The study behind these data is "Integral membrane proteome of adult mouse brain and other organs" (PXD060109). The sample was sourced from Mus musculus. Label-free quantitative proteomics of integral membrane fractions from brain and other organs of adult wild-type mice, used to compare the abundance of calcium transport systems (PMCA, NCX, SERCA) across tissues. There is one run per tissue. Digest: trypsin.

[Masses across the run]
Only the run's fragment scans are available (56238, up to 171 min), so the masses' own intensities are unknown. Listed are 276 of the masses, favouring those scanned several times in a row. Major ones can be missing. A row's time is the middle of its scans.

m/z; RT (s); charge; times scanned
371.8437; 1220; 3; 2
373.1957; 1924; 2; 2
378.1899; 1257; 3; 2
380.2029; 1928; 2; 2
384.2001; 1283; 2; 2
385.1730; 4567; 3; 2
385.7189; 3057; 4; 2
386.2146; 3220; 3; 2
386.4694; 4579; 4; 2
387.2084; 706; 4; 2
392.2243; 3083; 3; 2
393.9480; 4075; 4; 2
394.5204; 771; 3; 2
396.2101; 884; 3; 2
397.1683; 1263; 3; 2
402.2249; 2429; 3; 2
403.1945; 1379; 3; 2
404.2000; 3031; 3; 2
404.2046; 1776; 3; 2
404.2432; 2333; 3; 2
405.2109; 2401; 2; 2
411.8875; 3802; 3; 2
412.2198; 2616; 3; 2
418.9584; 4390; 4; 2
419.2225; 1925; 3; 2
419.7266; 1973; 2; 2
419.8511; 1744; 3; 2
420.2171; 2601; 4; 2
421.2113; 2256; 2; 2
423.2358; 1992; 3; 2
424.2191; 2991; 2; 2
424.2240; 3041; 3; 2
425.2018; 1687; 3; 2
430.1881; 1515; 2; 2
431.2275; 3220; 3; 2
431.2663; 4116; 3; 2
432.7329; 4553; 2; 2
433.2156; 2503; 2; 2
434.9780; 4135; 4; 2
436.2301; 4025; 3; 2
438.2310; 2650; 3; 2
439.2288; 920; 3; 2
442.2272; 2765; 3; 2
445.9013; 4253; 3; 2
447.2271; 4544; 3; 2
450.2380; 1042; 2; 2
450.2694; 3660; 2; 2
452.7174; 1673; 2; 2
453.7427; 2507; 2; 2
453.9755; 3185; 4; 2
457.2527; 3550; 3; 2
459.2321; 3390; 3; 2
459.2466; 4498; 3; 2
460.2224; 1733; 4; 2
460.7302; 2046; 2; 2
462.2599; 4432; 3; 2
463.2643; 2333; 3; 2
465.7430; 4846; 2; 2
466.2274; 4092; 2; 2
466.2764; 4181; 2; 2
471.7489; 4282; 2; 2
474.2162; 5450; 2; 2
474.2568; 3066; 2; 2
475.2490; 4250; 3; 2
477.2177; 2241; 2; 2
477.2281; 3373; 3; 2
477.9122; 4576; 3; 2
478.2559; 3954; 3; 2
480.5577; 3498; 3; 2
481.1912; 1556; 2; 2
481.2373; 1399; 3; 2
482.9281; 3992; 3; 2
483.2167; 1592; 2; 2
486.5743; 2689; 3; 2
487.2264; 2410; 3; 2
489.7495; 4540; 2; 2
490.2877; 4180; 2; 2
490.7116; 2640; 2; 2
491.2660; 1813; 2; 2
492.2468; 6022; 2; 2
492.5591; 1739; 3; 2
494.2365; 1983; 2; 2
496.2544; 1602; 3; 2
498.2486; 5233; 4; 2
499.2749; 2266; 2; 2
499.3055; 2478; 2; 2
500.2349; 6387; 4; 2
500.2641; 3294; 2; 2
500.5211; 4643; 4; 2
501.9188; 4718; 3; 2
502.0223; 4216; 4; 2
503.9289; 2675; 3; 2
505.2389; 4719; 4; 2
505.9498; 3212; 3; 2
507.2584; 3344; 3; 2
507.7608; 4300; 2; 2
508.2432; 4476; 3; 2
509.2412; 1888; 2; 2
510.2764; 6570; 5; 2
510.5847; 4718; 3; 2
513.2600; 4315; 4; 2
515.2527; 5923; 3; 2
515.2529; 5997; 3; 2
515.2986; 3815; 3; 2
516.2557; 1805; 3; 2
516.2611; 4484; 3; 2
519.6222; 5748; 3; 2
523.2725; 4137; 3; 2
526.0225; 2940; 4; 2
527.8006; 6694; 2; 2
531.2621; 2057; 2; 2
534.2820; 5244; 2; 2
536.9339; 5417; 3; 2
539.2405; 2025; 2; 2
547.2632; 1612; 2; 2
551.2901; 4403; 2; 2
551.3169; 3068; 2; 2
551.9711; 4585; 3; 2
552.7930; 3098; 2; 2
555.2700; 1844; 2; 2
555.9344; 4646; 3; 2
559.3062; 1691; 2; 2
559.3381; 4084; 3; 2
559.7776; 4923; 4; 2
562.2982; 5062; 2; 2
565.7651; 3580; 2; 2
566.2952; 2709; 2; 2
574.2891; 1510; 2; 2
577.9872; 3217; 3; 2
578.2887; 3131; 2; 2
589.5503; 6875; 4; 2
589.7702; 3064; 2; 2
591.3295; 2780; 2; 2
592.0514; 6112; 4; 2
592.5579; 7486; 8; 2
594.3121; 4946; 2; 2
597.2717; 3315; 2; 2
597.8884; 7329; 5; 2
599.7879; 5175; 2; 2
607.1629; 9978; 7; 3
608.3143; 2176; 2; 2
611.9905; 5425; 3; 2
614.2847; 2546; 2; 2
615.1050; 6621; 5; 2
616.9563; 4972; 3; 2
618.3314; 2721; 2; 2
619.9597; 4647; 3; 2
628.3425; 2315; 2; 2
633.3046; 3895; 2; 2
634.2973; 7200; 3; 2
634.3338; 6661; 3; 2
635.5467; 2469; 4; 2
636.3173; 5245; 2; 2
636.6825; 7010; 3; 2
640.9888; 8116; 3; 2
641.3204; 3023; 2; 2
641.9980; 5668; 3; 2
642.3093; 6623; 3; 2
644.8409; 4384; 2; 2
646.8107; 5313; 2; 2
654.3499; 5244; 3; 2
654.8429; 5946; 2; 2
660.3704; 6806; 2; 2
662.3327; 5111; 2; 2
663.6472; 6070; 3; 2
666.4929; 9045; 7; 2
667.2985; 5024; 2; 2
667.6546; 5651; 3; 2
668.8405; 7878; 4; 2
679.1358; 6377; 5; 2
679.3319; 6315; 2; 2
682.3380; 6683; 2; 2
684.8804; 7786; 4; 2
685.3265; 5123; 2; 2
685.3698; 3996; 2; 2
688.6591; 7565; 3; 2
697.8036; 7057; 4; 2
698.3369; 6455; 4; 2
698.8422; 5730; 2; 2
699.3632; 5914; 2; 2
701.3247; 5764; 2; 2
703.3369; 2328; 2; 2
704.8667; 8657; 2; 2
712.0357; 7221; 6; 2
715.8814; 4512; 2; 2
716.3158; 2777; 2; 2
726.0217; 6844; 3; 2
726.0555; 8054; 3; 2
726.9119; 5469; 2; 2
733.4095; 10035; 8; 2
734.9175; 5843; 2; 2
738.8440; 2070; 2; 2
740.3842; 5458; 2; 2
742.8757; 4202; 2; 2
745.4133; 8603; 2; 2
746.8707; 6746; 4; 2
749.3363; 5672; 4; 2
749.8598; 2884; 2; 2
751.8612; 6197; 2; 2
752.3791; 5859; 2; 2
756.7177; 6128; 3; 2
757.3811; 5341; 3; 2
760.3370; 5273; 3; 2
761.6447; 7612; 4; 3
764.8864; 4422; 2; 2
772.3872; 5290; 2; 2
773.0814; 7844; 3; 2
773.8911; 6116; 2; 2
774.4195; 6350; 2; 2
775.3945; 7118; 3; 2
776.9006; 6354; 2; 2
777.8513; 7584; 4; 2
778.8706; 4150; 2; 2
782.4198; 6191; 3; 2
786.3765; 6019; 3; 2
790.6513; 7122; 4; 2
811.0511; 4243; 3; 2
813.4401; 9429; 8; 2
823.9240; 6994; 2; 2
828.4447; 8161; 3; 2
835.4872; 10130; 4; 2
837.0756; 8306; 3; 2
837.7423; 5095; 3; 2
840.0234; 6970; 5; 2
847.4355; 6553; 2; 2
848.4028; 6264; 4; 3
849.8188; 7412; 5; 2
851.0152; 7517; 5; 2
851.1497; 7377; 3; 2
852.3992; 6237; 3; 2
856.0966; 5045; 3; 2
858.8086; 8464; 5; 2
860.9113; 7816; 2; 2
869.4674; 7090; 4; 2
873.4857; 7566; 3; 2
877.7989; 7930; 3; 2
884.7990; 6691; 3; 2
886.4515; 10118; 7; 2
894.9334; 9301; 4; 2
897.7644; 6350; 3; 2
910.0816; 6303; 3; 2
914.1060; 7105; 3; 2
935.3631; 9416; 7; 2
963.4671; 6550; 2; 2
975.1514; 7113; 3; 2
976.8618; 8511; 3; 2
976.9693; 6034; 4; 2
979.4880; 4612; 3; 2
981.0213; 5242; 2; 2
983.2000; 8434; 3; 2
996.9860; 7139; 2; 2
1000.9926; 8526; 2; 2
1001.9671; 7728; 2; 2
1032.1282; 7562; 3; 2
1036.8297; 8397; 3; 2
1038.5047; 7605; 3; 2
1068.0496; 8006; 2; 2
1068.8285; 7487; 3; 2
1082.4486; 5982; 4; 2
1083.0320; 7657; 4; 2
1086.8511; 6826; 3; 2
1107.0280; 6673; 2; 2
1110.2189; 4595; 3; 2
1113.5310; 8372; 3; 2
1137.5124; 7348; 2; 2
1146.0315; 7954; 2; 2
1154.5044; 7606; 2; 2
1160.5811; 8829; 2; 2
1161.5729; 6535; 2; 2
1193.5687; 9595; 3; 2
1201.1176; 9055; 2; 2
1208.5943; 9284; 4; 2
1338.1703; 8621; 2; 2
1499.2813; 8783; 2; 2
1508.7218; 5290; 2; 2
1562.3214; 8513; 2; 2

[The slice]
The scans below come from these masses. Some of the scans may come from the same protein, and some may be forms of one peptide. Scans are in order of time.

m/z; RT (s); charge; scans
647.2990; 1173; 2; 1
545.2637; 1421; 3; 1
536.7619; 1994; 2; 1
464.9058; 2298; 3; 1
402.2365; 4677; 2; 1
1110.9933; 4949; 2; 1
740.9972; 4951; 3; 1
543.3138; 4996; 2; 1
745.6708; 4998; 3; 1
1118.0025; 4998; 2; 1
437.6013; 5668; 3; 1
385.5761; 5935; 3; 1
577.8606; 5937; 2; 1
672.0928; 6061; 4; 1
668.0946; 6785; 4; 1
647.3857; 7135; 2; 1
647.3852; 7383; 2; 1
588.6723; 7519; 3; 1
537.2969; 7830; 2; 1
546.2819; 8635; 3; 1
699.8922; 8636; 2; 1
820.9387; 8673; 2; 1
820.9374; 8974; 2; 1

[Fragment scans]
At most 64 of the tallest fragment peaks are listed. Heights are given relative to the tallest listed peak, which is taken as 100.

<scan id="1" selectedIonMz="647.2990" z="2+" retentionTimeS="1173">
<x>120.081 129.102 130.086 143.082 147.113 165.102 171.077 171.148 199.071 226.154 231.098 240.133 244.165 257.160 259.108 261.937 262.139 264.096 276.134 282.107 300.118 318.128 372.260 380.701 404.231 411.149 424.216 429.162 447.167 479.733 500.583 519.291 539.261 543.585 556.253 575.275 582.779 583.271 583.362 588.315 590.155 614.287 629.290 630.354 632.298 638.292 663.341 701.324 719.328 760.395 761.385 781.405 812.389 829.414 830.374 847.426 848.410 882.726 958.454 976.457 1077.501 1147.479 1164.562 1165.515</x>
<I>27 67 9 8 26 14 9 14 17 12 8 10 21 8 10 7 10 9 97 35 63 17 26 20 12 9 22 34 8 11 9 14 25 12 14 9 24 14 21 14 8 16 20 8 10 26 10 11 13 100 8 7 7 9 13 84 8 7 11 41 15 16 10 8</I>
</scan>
Possible identities:
#1 [Acetyl]-SSTESPGRTSDK, 99%
Ion assignments: 129.102: y1-H2O, 130.086: y1-NH3, 147.113: y1, 199.071: b2-H2O, 231.098: internal TE, 262.139: y2, 300.118: b3-H2O, 318.128: b3, 380.701: y7++, 424.216: y8++, 429.162: b4-H2O, 447.167: b4, 479.733: y9-H2O++, 539.261: y10++, 582.779: y11++, 588.315: y5-H2O, 614.287: internal PGRTSD, 638.292: prec-H2O++, 663.341: y6, 760.395: y7, 829.414: y8-H2O, 847.426: y8, 958.454: y9-H2O, 976.457: y9, 1147.479: b11, 1164.562: y11

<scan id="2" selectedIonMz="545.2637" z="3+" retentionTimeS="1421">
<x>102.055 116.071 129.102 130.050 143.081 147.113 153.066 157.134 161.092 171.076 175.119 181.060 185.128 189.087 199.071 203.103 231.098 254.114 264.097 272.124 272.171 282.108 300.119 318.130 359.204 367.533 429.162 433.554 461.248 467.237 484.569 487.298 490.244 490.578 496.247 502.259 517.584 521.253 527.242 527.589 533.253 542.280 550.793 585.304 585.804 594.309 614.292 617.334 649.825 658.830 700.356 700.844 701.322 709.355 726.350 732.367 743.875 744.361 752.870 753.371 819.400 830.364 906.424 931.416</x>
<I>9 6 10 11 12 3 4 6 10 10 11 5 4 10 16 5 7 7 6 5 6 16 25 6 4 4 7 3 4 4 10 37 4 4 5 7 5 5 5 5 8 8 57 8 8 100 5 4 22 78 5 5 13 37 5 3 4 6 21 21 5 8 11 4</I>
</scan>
Relative to scan 1, the neutral mass is about 340.19 Da heavier. Recurring here: scan 1's b3. Shifted by that mass, divided by the ion's charge: scan 1's y1 to 487.298 (y4 here), y7++ to 550.793 (y10++ here), y8++ to 594.309 (y11++ here), y10++ to 709.355 (y13++ here), y11++ to 752.870 (y14++ here).
Possible identities:
#1 [Acetyl]-SSTESPGRTSDKSPR, 99%
Ion assignments: 102.055: a1, 130.050: b1, 175.119: y1, 189.087: a2, 199.071: b2-H2O, 203.103: internal TE-CO, 231.098: internal TE, 272.171: y2, 300.119: b3-H2O, 318.130: b3, 359.204: y3, 429.162: b4-H2O, 487.298: y4, 542.280: y10-NH3++, 550.793: y10++, 585.304: y5-NH3, 594.309: y11++, 614.292: internal PGRTSD, 649.825: y12-H2O++, 658.830: y12++, 700.844: y13-NH3++, 709.355: y13++, 744.361: y14-NH3++, 752.870: y14++, 753.371: y14++ 13C

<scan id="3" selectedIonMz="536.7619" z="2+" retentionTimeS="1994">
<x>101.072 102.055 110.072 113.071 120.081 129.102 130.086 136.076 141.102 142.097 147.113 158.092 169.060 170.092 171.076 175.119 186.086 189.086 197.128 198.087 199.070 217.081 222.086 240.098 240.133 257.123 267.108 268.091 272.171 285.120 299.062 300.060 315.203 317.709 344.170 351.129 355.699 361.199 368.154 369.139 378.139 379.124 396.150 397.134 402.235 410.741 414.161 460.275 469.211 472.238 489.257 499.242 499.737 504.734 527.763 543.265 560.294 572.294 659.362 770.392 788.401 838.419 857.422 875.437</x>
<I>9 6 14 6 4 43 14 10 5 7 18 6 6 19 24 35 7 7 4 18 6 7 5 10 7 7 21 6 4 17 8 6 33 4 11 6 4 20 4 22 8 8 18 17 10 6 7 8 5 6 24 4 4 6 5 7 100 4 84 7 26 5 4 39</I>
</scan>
Possible identities:
#1 [Formyl]-ANAEVAQWR, 30%
Ion assignments: 101.072: Q immonium, 102.055: E immonium, 158.092: y1-NH3, 175.119: y1, 186.086: a2, 257.123: a3, 267.108: b3-H2O, 268.091: b3-NH3, 285.120: b3, 344.170: y2-NH3, 361.199: y2, 396.150: b4-H2O, 397.134: b4-NH3, 414.161: b4, 489.257: y3, 543.265: y4-NH3, 560.294: y4, 659.362: y5, 770.392: y6-H2O, 788.401: y6

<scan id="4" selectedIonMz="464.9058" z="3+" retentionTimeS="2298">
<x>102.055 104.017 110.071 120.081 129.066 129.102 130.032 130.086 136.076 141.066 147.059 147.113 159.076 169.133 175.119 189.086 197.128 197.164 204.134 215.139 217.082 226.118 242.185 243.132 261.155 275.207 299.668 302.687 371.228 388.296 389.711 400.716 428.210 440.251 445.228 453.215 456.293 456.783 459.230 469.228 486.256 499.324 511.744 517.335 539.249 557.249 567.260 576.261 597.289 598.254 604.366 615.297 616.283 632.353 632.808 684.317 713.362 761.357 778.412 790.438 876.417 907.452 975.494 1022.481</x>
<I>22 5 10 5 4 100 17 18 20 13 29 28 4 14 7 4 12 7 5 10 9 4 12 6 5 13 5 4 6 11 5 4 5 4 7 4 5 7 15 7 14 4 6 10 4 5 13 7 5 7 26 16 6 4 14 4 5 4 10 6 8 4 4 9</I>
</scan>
Possible identities:
#1 KLEDEC[Carbamidomethyl]TELKK, 99%
Ion assignments: 102.055: E immonium, 129.102: y1-H2O, 130.086: y1-NH3, 147.113: y1, 242.185: b2, 275.207: y2, 371.228: b3, 388.296: y3, 389.711: y6++, 445.228: y7-H2O++, 459.230: prec-NH3+++, 469.228: b4-NH3, 486.256: b4, 499.324: y4-H2O, 511.744: y8++, 517.335: y4, 567.260: y9-H2O++, 576.261: y9++, 597.289: b5-H2O, 615.297: b5, 632.808: y10++, 778.412: y6, 907.452: y7, 1022.481: y8

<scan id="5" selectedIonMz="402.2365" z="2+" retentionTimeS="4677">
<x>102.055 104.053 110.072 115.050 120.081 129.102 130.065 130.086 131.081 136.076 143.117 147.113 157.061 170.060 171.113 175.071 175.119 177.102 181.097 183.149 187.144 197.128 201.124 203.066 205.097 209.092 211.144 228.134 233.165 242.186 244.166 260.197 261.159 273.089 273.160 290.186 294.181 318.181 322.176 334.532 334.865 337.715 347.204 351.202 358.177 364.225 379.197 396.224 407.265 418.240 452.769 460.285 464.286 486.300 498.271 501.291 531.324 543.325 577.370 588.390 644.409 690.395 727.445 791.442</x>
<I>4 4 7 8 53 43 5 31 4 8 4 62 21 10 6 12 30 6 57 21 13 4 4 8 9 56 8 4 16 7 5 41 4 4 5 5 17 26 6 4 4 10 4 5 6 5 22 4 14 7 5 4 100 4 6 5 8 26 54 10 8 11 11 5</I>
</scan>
Possible identities:
#1 EPLGFIK, 98%
Ion assignments: 102.055: a1, 120.081: F immonium, 129.102: y1-H2O, 130.086: y1-NH3, 143.117: internal LG-CO, 147.113: y1, 171.113: internal LG, 177.102: internal GF-CO, 183.149: internal PL-CO, 205.097: internal GF, 209.092: b2-H2O, 211.144: internal PL, 233.165: internal FI-CO, 242.186: y2-H2O, 260.197: y2, 261.159: internal FI, 318.181: internal LGF, 322.176: b3-H2O, 337.715: y6++, 379.197: b4-H2O, 407.265: y3, 464.286: y4, 577.370: y5

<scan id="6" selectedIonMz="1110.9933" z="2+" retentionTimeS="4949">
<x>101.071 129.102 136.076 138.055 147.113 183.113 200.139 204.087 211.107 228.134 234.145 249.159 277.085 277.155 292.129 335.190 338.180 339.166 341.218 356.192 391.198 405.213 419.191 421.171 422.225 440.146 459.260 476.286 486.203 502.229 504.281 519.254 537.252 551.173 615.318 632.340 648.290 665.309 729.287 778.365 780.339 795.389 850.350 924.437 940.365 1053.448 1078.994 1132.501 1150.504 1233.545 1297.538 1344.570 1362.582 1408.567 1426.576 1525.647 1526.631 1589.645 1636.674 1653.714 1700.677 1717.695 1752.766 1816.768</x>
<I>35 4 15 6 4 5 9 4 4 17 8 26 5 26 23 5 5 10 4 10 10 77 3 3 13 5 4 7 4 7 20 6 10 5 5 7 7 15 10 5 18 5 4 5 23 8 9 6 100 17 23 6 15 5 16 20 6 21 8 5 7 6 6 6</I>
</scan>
Possible identities:
#1 LYQVQYEM[Oxidation]PLC[Carbamidomethyl]DQDSTSK, 99%
Ion assignments: 101.071: Q immonium, 129.102: y1-H2O, 136.076: Y immonium, 147.113: y1, 200.139: internal QV-CO, 228.134: internal QV, 234.145: y2, 249.159: a2, 277.085: internal EM[Oxidation], 277.155: b2, 292.129: internal YQ, 335.190: y3, 356.192: internal QVQ, 391.198: internal YQV, 405.213: b3, 421.171: internal QYE, 422.225: y4, 440.146: internal YEM[Oxidation], 476.286: a4, 486.203: internal PLC[Carbamidomethyl]D, 504.281: b4, 519.254: internal YQVQ, 537.252: y5, 615.318: b5-NH3, 632.340: b5, 648.290: y6-NH3, 665.309: y6, 729.287: internal PLC[Carbamidomethyl]DQD, 780.339: y7, 850.350: y14-H2O++, 924.437: b7, 940.365: y8, 1053.448: y9, 1078.994: prec-CH4SO++, 1132.501: y10-H2O, 1150.504: y10, 1233.545: y11-CH4SO, 1297.538: y11, 1362.582: y12-CH4SO, 1408.567: y12-H2O, 1426.576: y12, 1525.647: y13-CH4SO, 1589.645: y13, 1653.714: y14-CH4SO, 1700.677: y14-NH3, 1717.695: y14, 1752.766: y15-CH4SO, 1816.768: y15

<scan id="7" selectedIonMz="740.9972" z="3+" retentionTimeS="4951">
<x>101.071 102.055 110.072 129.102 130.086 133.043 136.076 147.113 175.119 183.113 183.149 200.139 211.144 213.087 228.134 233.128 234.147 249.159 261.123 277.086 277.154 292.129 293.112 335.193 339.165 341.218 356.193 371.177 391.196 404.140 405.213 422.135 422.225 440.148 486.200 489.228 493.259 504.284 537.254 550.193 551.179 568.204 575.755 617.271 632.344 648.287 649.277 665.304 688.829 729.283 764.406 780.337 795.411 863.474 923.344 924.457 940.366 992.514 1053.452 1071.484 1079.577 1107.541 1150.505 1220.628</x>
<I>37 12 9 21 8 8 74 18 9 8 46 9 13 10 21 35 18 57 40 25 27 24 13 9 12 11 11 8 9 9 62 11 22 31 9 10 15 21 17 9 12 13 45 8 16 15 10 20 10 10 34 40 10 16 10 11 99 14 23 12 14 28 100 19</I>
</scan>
Same neutral mass as scan 6, at another charge and at about the same time. Shared peaks include scan 6's y3, y4, y5, y6, y7, y8, y9 and y10.
Possible identities:
#1 LYQVQYEM[Oxidation]PLC[Carbamidomethyl]DQDSTSK, 99%
Ion assignments: 101.071: Q immonium, 102.055: E immonium, 129.102: y1-H2O, 130.086: y1-NH3, 133.043: C(cam) immonium, 136.076: Y immonium, 147.113: y1, 183.149: internal PL-CO, 200.139: internal QV-CO, 211.144: internal PL, 228.134: internal QV, 234.147: y2, 249.159: a2, 277.086: internal EM[Oxidation], 277.154: b2, 292.129: internal YQ, 293.112: internal YE, 335.193: y3, 356.193: internal QVQ, 371.177: internal PLC[Carbamidomethyl], 391.196: internal YQV, 405.213: b3, 422.135: internal YEM[Oxidation]-H2O, 422.225: y4, 440.148: internal YEM[Oxidation], 486.200: internal PLC[Carbamidomethyl]D, 504.284: b4, 537.254: y5, 568.204: internal QYEM[Oxidation], 575.755: y10++, 617.271: y11-CH4SO++, 632.344: b5, 648.287: y6-NH3, 649.277: y11++, 665.304: y6, 729.283: internal PLC[Carbamidomethyl]DQD, 780.337: y7, 795.411: b6, 923.344: y8-NH3, 924.457: b7, 940.366: y8, 1053.452: y9, 1071.484: b8, 1150.505: y10

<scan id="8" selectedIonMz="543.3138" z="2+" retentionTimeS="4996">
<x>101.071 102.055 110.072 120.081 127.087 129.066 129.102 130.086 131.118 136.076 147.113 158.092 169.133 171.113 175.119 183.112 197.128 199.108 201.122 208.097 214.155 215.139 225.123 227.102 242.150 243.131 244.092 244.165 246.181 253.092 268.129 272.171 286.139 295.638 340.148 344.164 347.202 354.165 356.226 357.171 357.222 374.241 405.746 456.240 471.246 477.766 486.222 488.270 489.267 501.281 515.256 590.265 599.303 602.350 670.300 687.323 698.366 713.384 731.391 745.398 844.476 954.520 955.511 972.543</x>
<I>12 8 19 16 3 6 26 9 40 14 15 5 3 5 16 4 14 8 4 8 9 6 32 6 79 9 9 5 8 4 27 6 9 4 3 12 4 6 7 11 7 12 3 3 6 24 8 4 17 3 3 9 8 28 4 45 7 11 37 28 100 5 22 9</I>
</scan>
Possible identities:
#1 IQLELS[Formyl]QVK, 90%
Ion assignments: 101.071: Q immonium, 102.055: E immonium, 129.102: y1-H2O, 130.086: y1-NH3, 147.113: y1, 214.155: a2, 225.123: b2-NH3, 242.150: b2, 244.092: internal S[Formyl]Q, 246.181: y2, 356.226: y3-H2O, 374.241: y3, 471.246: internal LELS[Formyl], 477.766: y8-H2O++, 486.222: internal ELS[Formyl]Q, 489.267: y4, 602.350: y5, 713.384: y6-H2O, 731.391: y6, 844.476: y7, 954.520: y8-H2O, 955.511: y8-NH3, 972.543: y8

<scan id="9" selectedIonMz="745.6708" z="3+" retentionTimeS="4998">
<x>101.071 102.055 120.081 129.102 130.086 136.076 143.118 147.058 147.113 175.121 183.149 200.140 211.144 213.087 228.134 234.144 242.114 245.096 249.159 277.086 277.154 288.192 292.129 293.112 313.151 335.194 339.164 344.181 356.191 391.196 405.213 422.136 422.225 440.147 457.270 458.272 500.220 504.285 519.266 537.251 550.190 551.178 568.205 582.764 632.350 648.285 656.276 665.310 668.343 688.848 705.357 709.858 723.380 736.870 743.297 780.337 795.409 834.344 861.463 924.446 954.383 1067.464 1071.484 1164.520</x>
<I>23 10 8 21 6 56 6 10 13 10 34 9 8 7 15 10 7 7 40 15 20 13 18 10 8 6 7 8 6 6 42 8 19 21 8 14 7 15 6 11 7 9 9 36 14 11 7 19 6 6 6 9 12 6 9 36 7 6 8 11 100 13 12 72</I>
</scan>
Compared with scan 6, this peptide measures about 14.02 Da heavier. Shared peaks include scan 6's b7, y1, y2, y3, y4, y5, y6 and y7. Shifted by that mass: that scan's y8 to 954.383, y9 to 1067.464, y10 to 1164.520.
Possible identities:
#1 LYQVQYEM[Oxidation]PLC[Propionamide]DQDSTSK, 90%
Ion assignments: 101.071: Q immonium, 102.055: E immonium, 129.102: y1-H2O, 130.086: y1-NH3, 136.076: Y immonium, 147.113: y1, 183.149: internal PL-CO, 200.140: internal QV-CO, 211.144: internal PL, 228.134: internal QV, 234.144: y2, 245.096: internal M[Oxidation]P, 249.159: a2, 277.086: internal EM[Oxidation], 277.154: b2, 292.129: internal YQ, 293.112: internal YE, 335.194: y3, 356.191: internal QVQ, 391.196: internal YQV, 405.213: b3, 422.136: internal YEM[Oxidation]-H2O, 422.225: y4, 440.147: internal YEM[Oxidation], 500.220: internal PLC[Propionamide]D, 504.285: b4, 537.251: y5, 568.205: internal QYEM[Oxidation], 582.764: y10++, 648.285: y6-NH3, 656.276: y11++, 665.310: y6, 780.337: y7, 795.409: b6, 924.446: b7, 954.383: y8, 1067.464: y9, 1071.484: b8, 1164.520: y10

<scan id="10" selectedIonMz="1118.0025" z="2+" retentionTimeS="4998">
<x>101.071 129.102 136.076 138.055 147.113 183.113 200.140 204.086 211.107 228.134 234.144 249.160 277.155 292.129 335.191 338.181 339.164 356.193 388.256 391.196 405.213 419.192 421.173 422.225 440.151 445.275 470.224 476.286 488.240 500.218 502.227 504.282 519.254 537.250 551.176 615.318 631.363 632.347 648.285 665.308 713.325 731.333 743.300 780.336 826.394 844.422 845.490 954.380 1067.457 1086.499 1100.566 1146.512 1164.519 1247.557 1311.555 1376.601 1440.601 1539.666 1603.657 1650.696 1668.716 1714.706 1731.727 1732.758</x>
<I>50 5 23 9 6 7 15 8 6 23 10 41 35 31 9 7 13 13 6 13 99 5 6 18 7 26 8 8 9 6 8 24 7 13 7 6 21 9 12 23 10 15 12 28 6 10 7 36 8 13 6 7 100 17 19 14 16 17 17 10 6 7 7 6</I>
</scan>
The same neutral mass as scan 9, in a different charge state and at about the same time. Recurring here: scan 9's y3, y4, y5, y6, y7, y8, y9 and y10.
Possible identities:
#1 LYQVQYEM[Oxidation]PLC[Propionamide]DQDSTSK, 90%
Ion assignments: 101.071: Q immonium, 129.102: y1-H2O, 136.076: Y immonium, 147.113: y1, 200.140: internal QV-CO, 228.134: internal QV, 234.144: y2, 249.160: a2, 277.155: b2, 292.129: internal YQ, 335.191: y3, 356.193: internal QVQ, 391.196: internal YQV, 405.213: b3, 421.173: internal QYE, 422.225: y4, 440.151: internal YEM[Oxidation], 476.286: a4, 500.218: internal PLC[Propionamide]D, 504.282: b4, 519.254: internal YQVQ, 537.250: y5, 615.318: b5-NH3, 632.347: b5, 648.285: y6-NH3, 665.308: y6, 743.300: internal PLC[Propionamide]DQD, 780.336: y7, 954.380: y8, 1067.457: y9, 1146.512: y10-H2O, 1164.519: y10, 1247.557: y11-CH4SO, 1311.555: y11, 1376.601: y12-CH4SO, 1440.601: y12, 1539.666: y13-CH4SO, 1603.657: y13, 1714.706: y14-NH3, 1731.727: y14

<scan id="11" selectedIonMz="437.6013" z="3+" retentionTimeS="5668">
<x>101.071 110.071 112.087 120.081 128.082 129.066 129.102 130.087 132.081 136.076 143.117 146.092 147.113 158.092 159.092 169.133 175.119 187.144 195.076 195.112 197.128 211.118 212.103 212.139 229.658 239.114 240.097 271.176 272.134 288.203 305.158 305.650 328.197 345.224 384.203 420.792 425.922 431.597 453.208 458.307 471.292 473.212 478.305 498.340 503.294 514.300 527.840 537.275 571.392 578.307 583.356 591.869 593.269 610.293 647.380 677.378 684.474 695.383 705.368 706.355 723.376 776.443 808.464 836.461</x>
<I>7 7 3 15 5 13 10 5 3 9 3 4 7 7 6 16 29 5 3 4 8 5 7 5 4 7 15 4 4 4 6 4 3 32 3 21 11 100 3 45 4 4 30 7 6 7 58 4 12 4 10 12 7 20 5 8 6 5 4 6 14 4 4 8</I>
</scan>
Possible identities:
#1 QQVDRLLLGLR, 99%
Ion assignments: 101.071: a1, 112.087: R-NH3 immonium, 158.092: y1-NH3, 175.119: y1, 229.658: y4++, 239.114: b2-H2O, 240.097: b2-NH3, 271.176: y2-NH3, 272.134: internal DR, 288.203: y2, 305.158: b5-H2O++, 305.650: b5-NH3++, 328.197: a3, 345.224: y3, 420.792: y7++, 431.597: prec-H2O+++, 453.208: b4-H2O, 458.307: y4, 478.305: y8++, 503.294: b9-H2O++, 527.840: y9++, 571.392: y5, 583.356: y10-NH3++, 591.869: y10++, 610.293: b5-NH3, 684.474: y6, 723.376: b6-NH3, 836.461: b7-NH3

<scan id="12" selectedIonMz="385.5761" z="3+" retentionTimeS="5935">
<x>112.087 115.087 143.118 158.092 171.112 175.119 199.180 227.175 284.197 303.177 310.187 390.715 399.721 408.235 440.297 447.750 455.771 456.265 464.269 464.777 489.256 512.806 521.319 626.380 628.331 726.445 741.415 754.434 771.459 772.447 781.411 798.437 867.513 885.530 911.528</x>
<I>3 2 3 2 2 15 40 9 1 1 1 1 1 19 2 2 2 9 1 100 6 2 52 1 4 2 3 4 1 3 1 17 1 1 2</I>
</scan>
Possible identities:
#1 LLLGLRWQR, 99%
Ion assignments: 112.087: R-NH3 immonium, 143.118: internal LG-CO, 158.092: y1-NH3, 171.112: internal LG, 175.119: y1, 199.180: a2, 227.175: b2, 284.197: internal LLG, 303.177: y2, 310.187: y7+++, 399.721: y6-NH3++, 408.235: y6++, 440.297: internal LGLR, 456.265: y7-NH3++, 464.777: y7++, 489.256: y3, 512.806: y8-NH3++, 521.319: y8++, 628.331: y4-NH3, 741.415: y5-NH3, 798.437: y6-NH3, 911.528: y7-NH3

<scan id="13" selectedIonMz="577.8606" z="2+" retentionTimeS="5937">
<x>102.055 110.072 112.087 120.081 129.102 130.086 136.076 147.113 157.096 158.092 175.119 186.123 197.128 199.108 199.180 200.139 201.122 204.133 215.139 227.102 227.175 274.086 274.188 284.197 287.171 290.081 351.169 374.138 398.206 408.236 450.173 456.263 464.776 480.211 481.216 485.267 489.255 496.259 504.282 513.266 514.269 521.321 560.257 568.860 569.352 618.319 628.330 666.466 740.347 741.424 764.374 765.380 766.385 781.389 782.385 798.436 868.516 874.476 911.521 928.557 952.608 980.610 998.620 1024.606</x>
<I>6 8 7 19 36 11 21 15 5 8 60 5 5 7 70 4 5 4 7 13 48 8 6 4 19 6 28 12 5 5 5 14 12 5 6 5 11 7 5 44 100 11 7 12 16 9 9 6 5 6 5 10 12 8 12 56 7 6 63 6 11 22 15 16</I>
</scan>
Same neutral mass as scan 12, at another charge and at about the same time. Recurring here: that scan's b2, y1, y3, y6++, y7++ and y8++.
Possible identities:
#1 LLLGLRWQR, 99%
Ion assignments: 112.087: R-NH3 immonium, 158.092: y1-NH3, 175.119: y1, 199.180: a2, 227.175: b2, 284.197: internal LLG, 408.236: y6++, 456.263: y7-NH3++, 464.776: y7++, 489.255: y3, 521.321: y8++, 568.860: prec-H2O++, 569.352: prec-NH3++, 628.330: y4-NH3, 666.466: b6, 741.424: y5-NH3, 798.436: y6-NH3, 911.521: y7-NH3, 928.557: y7, 952.608: a8, 980.610: b8, 1024.606: y8-NH3

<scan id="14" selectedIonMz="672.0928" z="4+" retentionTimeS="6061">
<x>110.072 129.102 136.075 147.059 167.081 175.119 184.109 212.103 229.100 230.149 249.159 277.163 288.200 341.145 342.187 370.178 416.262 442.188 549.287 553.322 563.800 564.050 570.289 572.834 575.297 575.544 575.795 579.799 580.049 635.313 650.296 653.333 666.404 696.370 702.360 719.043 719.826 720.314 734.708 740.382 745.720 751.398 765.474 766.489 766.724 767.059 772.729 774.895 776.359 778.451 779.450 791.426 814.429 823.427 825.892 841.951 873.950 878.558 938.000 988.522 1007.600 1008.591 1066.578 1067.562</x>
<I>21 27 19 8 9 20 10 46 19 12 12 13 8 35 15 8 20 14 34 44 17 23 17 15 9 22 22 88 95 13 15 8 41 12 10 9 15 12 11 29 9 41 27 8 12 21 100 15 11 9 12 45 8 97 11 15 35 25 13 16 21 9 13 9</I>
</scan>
Possible identities:
#1 C[Carbamidomethyl]IVPNEN[Deamidated]KTPGVM[Oxidation]DSFLVLHQLR selected as M+1, 45%
#2 C[Carbamidomethyl]IVPN[Deamidated]ENKTPGVM[Oxidation]DSFLVLHQLR selected as M+1, 45%
Ion assignments for the first candidate: 110.072: H immonium, 175.119: y1, 277.163: y4++, 288.200: y2, 416.262: y3, 553.322: y4, 666.404: y5, 765.474: y6, 814.429: y14++, 878.558: y7, 1008.591: y8-NH3

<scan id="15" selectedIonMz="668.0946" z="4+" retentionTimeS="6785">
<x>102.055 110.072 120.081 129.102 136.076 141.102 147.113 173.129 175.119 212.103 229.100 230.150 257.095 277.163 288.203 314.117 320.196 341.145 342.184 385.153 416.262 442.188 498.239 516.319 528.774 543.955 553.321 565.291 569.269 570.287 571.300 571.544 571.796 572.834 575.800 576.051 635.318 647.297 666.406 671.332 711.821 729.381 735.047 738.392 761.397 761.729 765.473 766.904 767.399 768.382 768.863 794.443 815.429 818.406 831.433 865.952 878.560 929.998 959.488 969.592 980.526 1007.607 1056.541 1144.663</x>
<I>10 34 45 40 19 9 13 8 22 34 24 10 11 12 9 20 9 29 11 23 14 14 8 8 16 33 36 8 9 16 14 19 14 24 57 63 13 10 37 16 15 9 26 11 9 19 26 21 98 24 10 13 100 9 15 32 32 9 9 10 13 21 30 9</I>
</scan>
Possible identities:
#1 C[Carbamidomethyl]IVPNEN[Deamidated]KTPGVMDSFLVLHQLR selected as M+1, 45%
#2 C[Carbamidomethyl]IVPN[Deamidated]ENKTPGVMDSFLVLHQLR selected as M+1, 45%
Ion assignments for the first candidate: 102.055: E immonium, 110.072: H immonium, 120.081: F immonium, 175.119: y1, 277.163: y4++, 288.203: y2, 416.262: y3, 553.321: y4, 569.269: b10-NH3++, 666.406: y5, 765.473: y6, 878.560: y7

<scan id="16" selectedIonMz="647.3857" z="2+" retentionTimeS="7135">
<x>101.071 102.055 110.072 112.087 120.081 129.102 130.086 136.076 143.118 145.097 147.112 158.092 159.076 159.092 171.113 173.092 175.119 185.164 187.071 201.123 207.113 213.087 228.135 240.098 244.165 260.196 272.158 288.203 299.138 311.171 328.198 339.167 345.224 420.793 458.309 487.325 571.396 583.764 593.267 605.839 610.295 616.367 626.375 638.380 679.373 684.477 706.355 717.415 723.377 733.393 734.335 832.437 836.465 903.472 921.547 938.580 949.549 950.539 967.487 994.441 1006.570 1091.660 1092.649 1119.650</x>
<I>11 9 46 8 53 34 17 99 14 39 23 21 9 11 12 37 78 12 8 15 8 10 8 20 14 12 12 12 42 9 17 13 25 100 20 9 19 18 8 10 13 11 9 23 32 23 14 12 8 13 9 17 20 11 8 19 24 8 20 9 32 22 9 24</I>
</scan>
Relative to scan 11, the neutral mass is about 17.03 Da lighter. Recurring here: that scan's y1, y2, y3, y4, y5, y6 and y7++.
Possible identities:
#1 [Gln->pyro-Glu]-QQVDRLLLGLR, 99%
Ion assignments: 101.071: Q immonium, 112.087: R-NH3 immonium, 143.118: internal LG-CO, 158.092: y1-NH3, 171.113: internal LG, 175.119: y1, 228.135: internal QV, 240.098: b2, 288.203: y2, 311.171: a3, 328.198: y3-NH3, 339.167: b3, 345.224: y3, 420.793: y7++, 458.309: y4, 571.396: y5, 593.267: b5-NH3, 610.295: b5, 638.380: prec-H2O++, 684.477: y6, 706.355: b6-NH3, 723.377: b6, 836.465: b7, 921.547: a8, 938.580: y8-NH3, 949.549: b8, 1006.570: b9, 1091.660: a10, 1119.650: b10
Probably mixed in: TAVIDHHNYDVSDLGQHTLIVADTENLLK (5+), giving 147.112: y1, 173.092: b2, 260.196: y2, 272.158: b3, 487.325: y4, 616.367: y5, 717.415: y6, 832.437: y7

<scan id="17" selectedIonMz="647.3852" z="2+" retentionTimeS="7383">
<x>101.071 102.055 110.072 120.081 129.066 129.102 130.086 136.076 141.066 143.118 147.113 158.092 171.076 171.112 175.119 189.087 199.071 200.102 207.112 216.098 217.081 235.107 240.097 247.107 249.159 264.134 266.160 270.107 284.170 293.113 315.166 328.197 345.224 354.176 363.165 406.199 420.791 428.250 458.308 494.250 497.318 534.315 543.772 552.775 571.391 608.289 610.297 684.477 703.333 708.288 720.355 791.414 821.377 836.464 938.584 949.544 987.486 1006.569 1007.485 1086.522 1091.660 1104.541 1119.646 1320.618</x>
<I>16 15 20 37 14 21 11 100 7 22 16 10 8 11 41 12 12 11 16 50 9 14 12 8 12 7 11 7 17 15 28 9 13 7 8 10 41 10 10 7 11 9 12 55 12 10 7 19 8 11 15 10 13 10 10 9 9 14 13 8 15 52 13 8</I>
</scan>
Same precursor as scan 16, but 4 min later. The peaks in common include that scan's b9, b10, y1, y3, y4, y5, y6 and y7++.
Possible identities:
#1 [Gln->pyro-Glu]-QQVDRLLLGLR, 99%
Ion assignments: 101.071: Q immonium, 158.092: y1-NH3, 175.119: y1, 240.097: b2, 328.197: y3-NH3, 345.224: y3, 420.791: y7++, 458.308: y4, 571.391: y5, 610.297: b5, 684.477: y6, 836.464: b7, 938.584: y8-NH3, 949.544: b8, 1006.569: b9, 1091.660: a10, 1119.646: b10
Probably mixed in: TNVLYELAQYASEPSEQEHLHK (4+), giving 147.113: y1, 216.098: b2, 284.170: y2, 315.166: b3, 428.250: b4, 534.315: y4, 720.355: b6, 791.414: y6, 1007.485: y8, 1104.541: y9, 1320.618: y11

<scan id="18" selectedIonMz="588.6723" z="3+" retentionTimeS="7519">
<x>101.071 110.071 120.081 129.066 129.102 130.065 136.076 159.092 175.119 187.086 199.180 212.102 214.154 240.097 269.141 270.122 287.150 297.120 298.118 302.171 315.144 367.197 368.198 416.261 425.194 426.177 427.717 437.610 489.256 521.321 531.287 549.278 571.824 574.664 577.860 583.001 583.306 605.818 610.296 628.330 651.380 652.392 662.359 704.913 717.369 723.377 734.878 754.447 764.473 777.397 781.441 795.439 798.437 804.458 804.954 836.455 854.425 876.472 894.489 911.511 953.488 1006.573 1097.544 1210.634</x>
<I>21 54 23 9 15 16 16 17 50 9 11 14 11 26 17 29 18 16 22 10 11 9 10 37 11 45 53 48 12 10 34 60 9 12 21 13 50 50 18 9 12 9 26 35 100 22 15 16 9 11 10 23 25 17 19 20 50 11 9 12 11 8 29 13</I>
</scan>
Relative to scan 16, this peptide measures about 470.24 Da heavier. Recurring here: that scan's b2, b5, b6, b7, b9 and y1.
Possible identities:
#1 [Gln->pyro-Glu]-QQVDRLLLGLRWQR, 99%
Ion assignments: 101.071: Q immonium, 159.092: W immonium, 175.119: y1, 212.102: a2, 240.097: b2, 489.256: y3, 521.321: y8++, 577.860: y9++, 583.001: prec-NH3+++, 610.296: b5, 628.330: y4-NH3, 704.913: y11-NH3++, 723.377: b6, 754.447: y12-NH3++, 795.439: b13++, 798.437: y6-NH3, 836.455: b7, 911.511: y7-NH3, 1006.573: b9

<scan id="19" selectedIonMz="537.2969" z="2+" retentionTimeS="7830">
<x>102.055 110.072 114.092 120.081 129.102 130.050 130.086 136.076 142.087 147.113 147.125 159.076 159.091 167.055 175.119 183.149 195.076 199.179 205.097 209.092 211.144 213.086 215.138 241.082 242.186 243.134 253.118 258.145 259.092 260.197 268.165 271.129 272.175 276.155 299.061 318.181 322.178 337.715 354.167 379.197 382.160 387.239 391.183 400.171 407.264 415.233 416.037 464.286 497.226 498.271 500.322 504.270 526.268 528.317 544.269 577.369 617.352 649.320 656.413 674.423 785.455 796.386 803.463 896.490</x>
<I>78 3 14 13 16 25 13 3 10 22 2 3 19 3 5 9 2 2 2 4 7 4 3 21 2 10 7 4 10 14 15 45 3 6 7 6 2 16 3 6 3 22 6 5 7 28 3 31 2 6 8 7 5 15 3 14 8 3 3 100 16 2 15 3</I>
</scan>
Relative to scan 5, the neutral mass is about 270.12 Da heavier. Recurring here: that scan's y1, y2, y3, y4, y5 and y6++.
Possible identities:
#1 [Formyl]-LEEPLGFIK, 70%
Ion assignments: 102.055: E immonium, 114.092: a1, 120.081: F immonium, 129.102: y1-H2O, 130.086: y1-NH3, 142.087: b1, 147.113: y1, 183.149: internal PL-CO, 205.097: internal GF, 211.144: internal PL, 241.082: internal EE-H2O, 242.186: y2-H2O, 243.134: a2, 253.118: b2-H2O, 259.092: internal EE, 260.197: y2, 268.165: internal PLG, 271.129: b2, 318.181: internal LGF, 337.715: y6++, 382.160: b3-H2O, 400.171: b3, 407.264: y3, 415.233: internal PLGF, 464.286: y4, 497.226: b4, 528.317: internal PLGFI, 577.369: y5, 649.320: b6-H2O, 674.423: y6, 785.455: y7-H2O, 796.386: b7-H2O, 803.463: y7

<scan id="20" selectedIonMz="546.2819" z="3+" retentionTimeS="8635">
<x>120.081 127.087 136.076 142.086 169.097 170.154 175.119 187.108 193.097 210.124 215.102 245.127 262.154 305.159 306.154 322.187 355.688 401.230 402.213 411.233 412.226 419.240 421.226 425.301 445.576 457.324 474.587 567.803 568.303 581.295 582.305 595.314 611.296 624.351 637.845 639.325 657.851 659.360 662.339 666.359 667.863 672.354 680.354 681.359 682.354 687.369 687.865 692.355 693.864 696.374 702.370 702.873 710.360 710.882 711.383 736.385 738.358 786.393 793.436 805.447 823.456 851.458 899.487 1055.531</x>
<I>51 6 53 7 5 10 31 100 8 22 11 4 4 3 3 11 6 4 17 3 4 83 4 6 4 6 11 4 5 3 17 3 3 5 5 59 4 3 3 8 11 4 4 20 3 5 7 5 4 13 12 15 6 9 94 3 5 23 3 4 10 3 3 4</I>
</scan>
Possible identities: no reliable match

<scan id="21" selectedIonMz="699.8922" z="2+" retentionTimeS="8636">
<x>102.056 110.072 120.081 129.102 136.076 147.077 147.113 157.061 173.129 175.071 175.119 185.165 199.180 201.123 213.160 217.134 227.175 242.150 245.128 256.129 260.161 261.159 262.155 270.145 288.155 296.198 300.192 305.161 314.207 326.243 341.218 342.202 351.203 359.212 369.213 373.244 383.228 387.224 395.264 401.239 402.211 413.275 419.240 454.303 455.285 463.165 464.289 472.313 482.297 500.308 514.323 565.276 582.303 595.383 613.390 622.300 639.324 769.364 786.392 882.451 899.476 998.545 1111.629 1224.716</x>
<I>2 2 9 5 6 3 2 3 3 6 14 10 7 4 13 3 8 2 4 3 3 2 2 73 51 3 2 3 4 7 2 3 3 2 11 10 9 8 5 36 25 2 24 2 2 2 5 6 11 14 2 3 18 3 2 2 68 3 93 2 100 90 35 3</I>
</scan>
Possible identities:
#1 SSIIVLFGYPFR, 99%
Ion assignments: 120.081: F immonium, 136.076: Y immonium, 147.077: a2, 157.061: b2-H2O, 173.129: internal SI-CO, 175.071: b2, 175.119: y1, 185.165: internal IV-CO, 199.180: internal II-CO, 201.123: internal SI, 213.160: internal IV, 217.134: internal PF-CO, 227.175: internal II, 245.128: internal PF, 260.161: a3, 261.159: internal LF, 270.145: b3-H2O, 288.155: b3, 296.198: internal SII-H2O, 305.161: y2-NH3, 314.207: internal SII, 326.243: internal IIV, 373.244: a4, 383.228: b4-H2O, 401.239: b4, 402.211: y3-NH3, 413.275: internal SIIV, 419.240: y3, 472.313: a5, 482.297: b5-H2O, 500.308: b5, 565.276: y4-NH3, 582.303: y4, 595.383: b6-H2O, 613.390: b6, 622.300: y5-NH3, 639.324: y5, 769.364: y6-NH3, 786.392: y6, 882.451: y7-NH3, 899.476: y7, 998.545: y8, 1111.629: y9, 1224.716: y10

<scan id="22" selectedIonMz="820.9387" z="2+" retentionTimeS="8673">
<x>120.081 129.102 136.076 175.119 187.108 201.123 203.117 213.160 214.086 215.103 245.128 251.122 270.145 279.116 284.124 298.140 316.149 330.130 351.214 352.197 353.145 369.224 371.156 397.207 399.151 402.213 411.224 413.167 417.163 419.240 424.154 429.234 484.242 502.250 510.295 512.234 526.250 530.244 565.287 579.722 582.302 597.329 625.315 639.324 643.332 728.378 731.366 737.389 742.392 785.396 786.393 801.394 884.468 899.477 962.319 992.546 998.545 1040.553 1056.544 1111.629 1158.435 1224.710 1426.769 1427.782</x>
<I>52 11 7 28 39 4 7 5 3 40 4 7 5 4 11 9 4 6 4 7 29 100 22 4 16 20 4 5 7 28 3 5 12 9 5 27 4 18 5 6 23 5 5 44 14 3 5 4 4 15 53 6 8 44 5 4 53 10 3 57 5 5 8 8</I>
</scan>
Possible identities:
#1 DVS[Formyl]SIIVLFGYPFR, 45%
#2 DVSS[Formyl]IIVLFGYPFR, 45%
Localization is not certain.
Ion assignments for the first candidate: 120.081: F immonium, 136.076: Y immonium, 175.119: y1, 187.108: a2, 201.123: internal SI, 213.160: internal IV, 215.103: b2, 245.128: internal PF, 298.140: internal S[Formyl]SI-H2O, 316.149: internal S[Formyl]SI, 330.130: b3, 399.151: b4-H2O, 402.213: y3-NH3, 417.163: b4, 419.240: y3, 429.234: internal S[Formyl]SII, 502.250: a5, 512.234: b5-H2O, 530.244: b5, 582.302: y4, 625.315: b6-H2O, 639.324: y5, 643.332: b6, 742.392: b7, 786.393: y6, 899.477: y7, 998.545: y8, 1111.629: y9, 1224.710: y10, 1426.769: y12, 1427.782: y12 13C

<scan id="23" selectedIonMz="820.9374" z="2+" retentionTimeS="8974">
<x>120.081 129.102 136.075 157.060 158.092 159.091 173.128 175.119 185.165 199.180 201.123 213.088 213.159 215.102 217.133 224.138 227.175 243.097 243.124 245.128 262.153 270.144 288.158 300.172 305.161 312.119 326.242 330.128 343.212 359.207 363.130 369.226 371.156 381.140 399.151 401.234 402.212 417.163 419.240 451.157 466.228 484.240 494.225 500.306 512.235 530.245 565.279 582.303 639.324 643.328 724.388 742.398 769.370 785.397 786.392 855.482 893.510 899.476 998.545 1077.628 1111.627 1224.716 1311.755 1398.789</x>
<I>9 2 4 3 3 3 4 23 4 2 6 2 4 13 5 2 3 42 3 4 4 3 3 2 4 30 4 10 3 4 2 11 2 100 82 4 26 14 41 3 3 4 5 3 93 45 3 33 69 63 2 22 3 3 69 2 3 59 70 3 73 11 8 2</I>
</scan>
Compared with scan 21, this peptide measures about 242.09 Da heavier. Shared peaks include scan 21's y3, y4, y5, y6, y7, y8, y9 and y10. Moved by the same mass: scan 21's b2 to 417.163 (b4 here), b3 to 530.245 (b5 here), b4 to 643.328 (b6 here), b5 to 742.398 (b7 here), b6 to 855.482 (b8 here).
Possible identities:
#1 [Formyl]-DVSSIIVLFGYPFR, 90%
Ion assignments: 120.081: F immonium, 136.075: Y immonium, 158.092: y1-NH3, 173.128: internal SI-CO, 175.119: y1, 185.165: internal IV-CO, 199.180: internal II-CO, 201.123: internal SI, 213.159: internal IV, 215.102: a2, 217.133: internal PF-CO, 227.175: internal II, 243.097: b2, 245.128: internal PF, 305.161: y2-NH3, 312.119: b3-H2O, 326.242: internal IIV, 330.128: b3, 399.151: b4-H2O, 402.212: y3-NH3, 417.163: b4, 419.240: y3, 512.235: b5-H2O, 530.245: b5, 565.279: y4-NH3, 582.303: y4, 639.324: y5, 643.328: b6, 724.388: b7-H2O, 742.398: b7, 769.370: y6-NH3, 786.392: y6, 855.482: b8, 899.476: y7, 998.545: y8, 1111.627: y9, 1224.716: y10, 1311.755: y11, 1398.789: y12

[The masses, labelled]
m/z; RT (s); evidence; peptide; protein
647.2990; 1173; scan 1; [Acetyl]-SSTESPGRTSDK; Sypl2
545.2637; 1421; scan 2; [Acetyl]-SSTESPGRTSDKSPR; Sypl2
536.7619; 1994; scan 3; [Formyl]-ANAEVAQWR (only a guess); Myh7b, if the peptide is right
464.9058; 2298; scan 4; KLEDEC[Carbamidomethyl]TELKK; Myh7b
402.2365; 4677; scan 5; EPLGFIK; Sypl2 (or a close relative)
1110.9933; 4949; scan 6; LYQVQYEM[Oxidation]PLC[Carbamidomethyl]DQDSTSK; Sypl2
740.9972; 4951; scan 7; LYQVQYEM[Oxidation]PLC[Carbamidomethyl]DQDSTSK; Sypl2
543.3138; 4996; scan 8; IQLELS[Formyl]QVK; Myh7b
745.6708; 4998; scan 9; LYQVQYEM[Oxidation]PLC[Propionamide]DQDSTSK; Sypl2
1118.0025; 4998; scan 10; LYQVQYEM[Oxidation]PLC[Propionamide]DQDSTSK; Sypl2
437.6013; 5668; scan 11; QQVDRLLLGLR; Sypl2
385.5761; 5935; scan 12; LLLGLRWQR; Sypl2
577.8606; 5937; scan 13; LLLGLRWQR; Sypl2
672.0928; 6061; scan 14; C[Carbamidomethyl]IVPNEN[Deamidated]KTPGVM[Oxidation]DSFLVLHQLR selected as M+1 (uncertain); Myh7b
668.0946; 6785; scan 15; C[Carbamidomethyl]IVPNEN[Deamidated]KTPGVMDSFLVLHQLR selected as M+1 (uncertain); Myh7b
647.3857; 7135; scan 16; [Gln->pyro-Glu]-QQVDRLLLGLR; Sypl2
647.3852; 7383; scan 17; [Gln->pyro-Glu]-QQVDRLLLGLR; Sypl2
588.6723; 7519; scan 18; [Gln->pyro-Glu]-QQVDRLLLGLRWQR; Sypl2
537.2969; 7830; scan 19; [Formyl]-LEEPLGFIK (uncertain); Sypl2, if the peptide is right
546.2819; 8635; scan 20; unknown; -
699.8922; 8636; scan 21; SSIIVLFGYPFR; Sypl2
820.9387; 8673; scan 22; DVS[Formyl]SIIVLFGYPFR (site uncertain); Sypl2
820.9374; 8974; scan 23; [Formyl]-DVSSIIVLFGYPFR; Sypl2

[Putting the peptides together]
- Scans 1, 2, 5, 6, 7, 9, 10, 11, 12, 13, 16, 17, 18, 21, 22 and 23: 9 peptides of Synaptophysin-like protein 2 (Sypl2, O89104). These scans cover residues 2-30, 33-39 and 72-103 of its 264 residues. 1 of the peptides could also come from a close relative. Scan 19 may belong here too.
- Scans 4, 8, 14 and 15: 3 peptides of Myosin-7B (Myh7b, A2AQP0). These scans cover residues 679-701, 949-959 and 1568-1576 of its 1941 residues. Scan 3 may belong here too.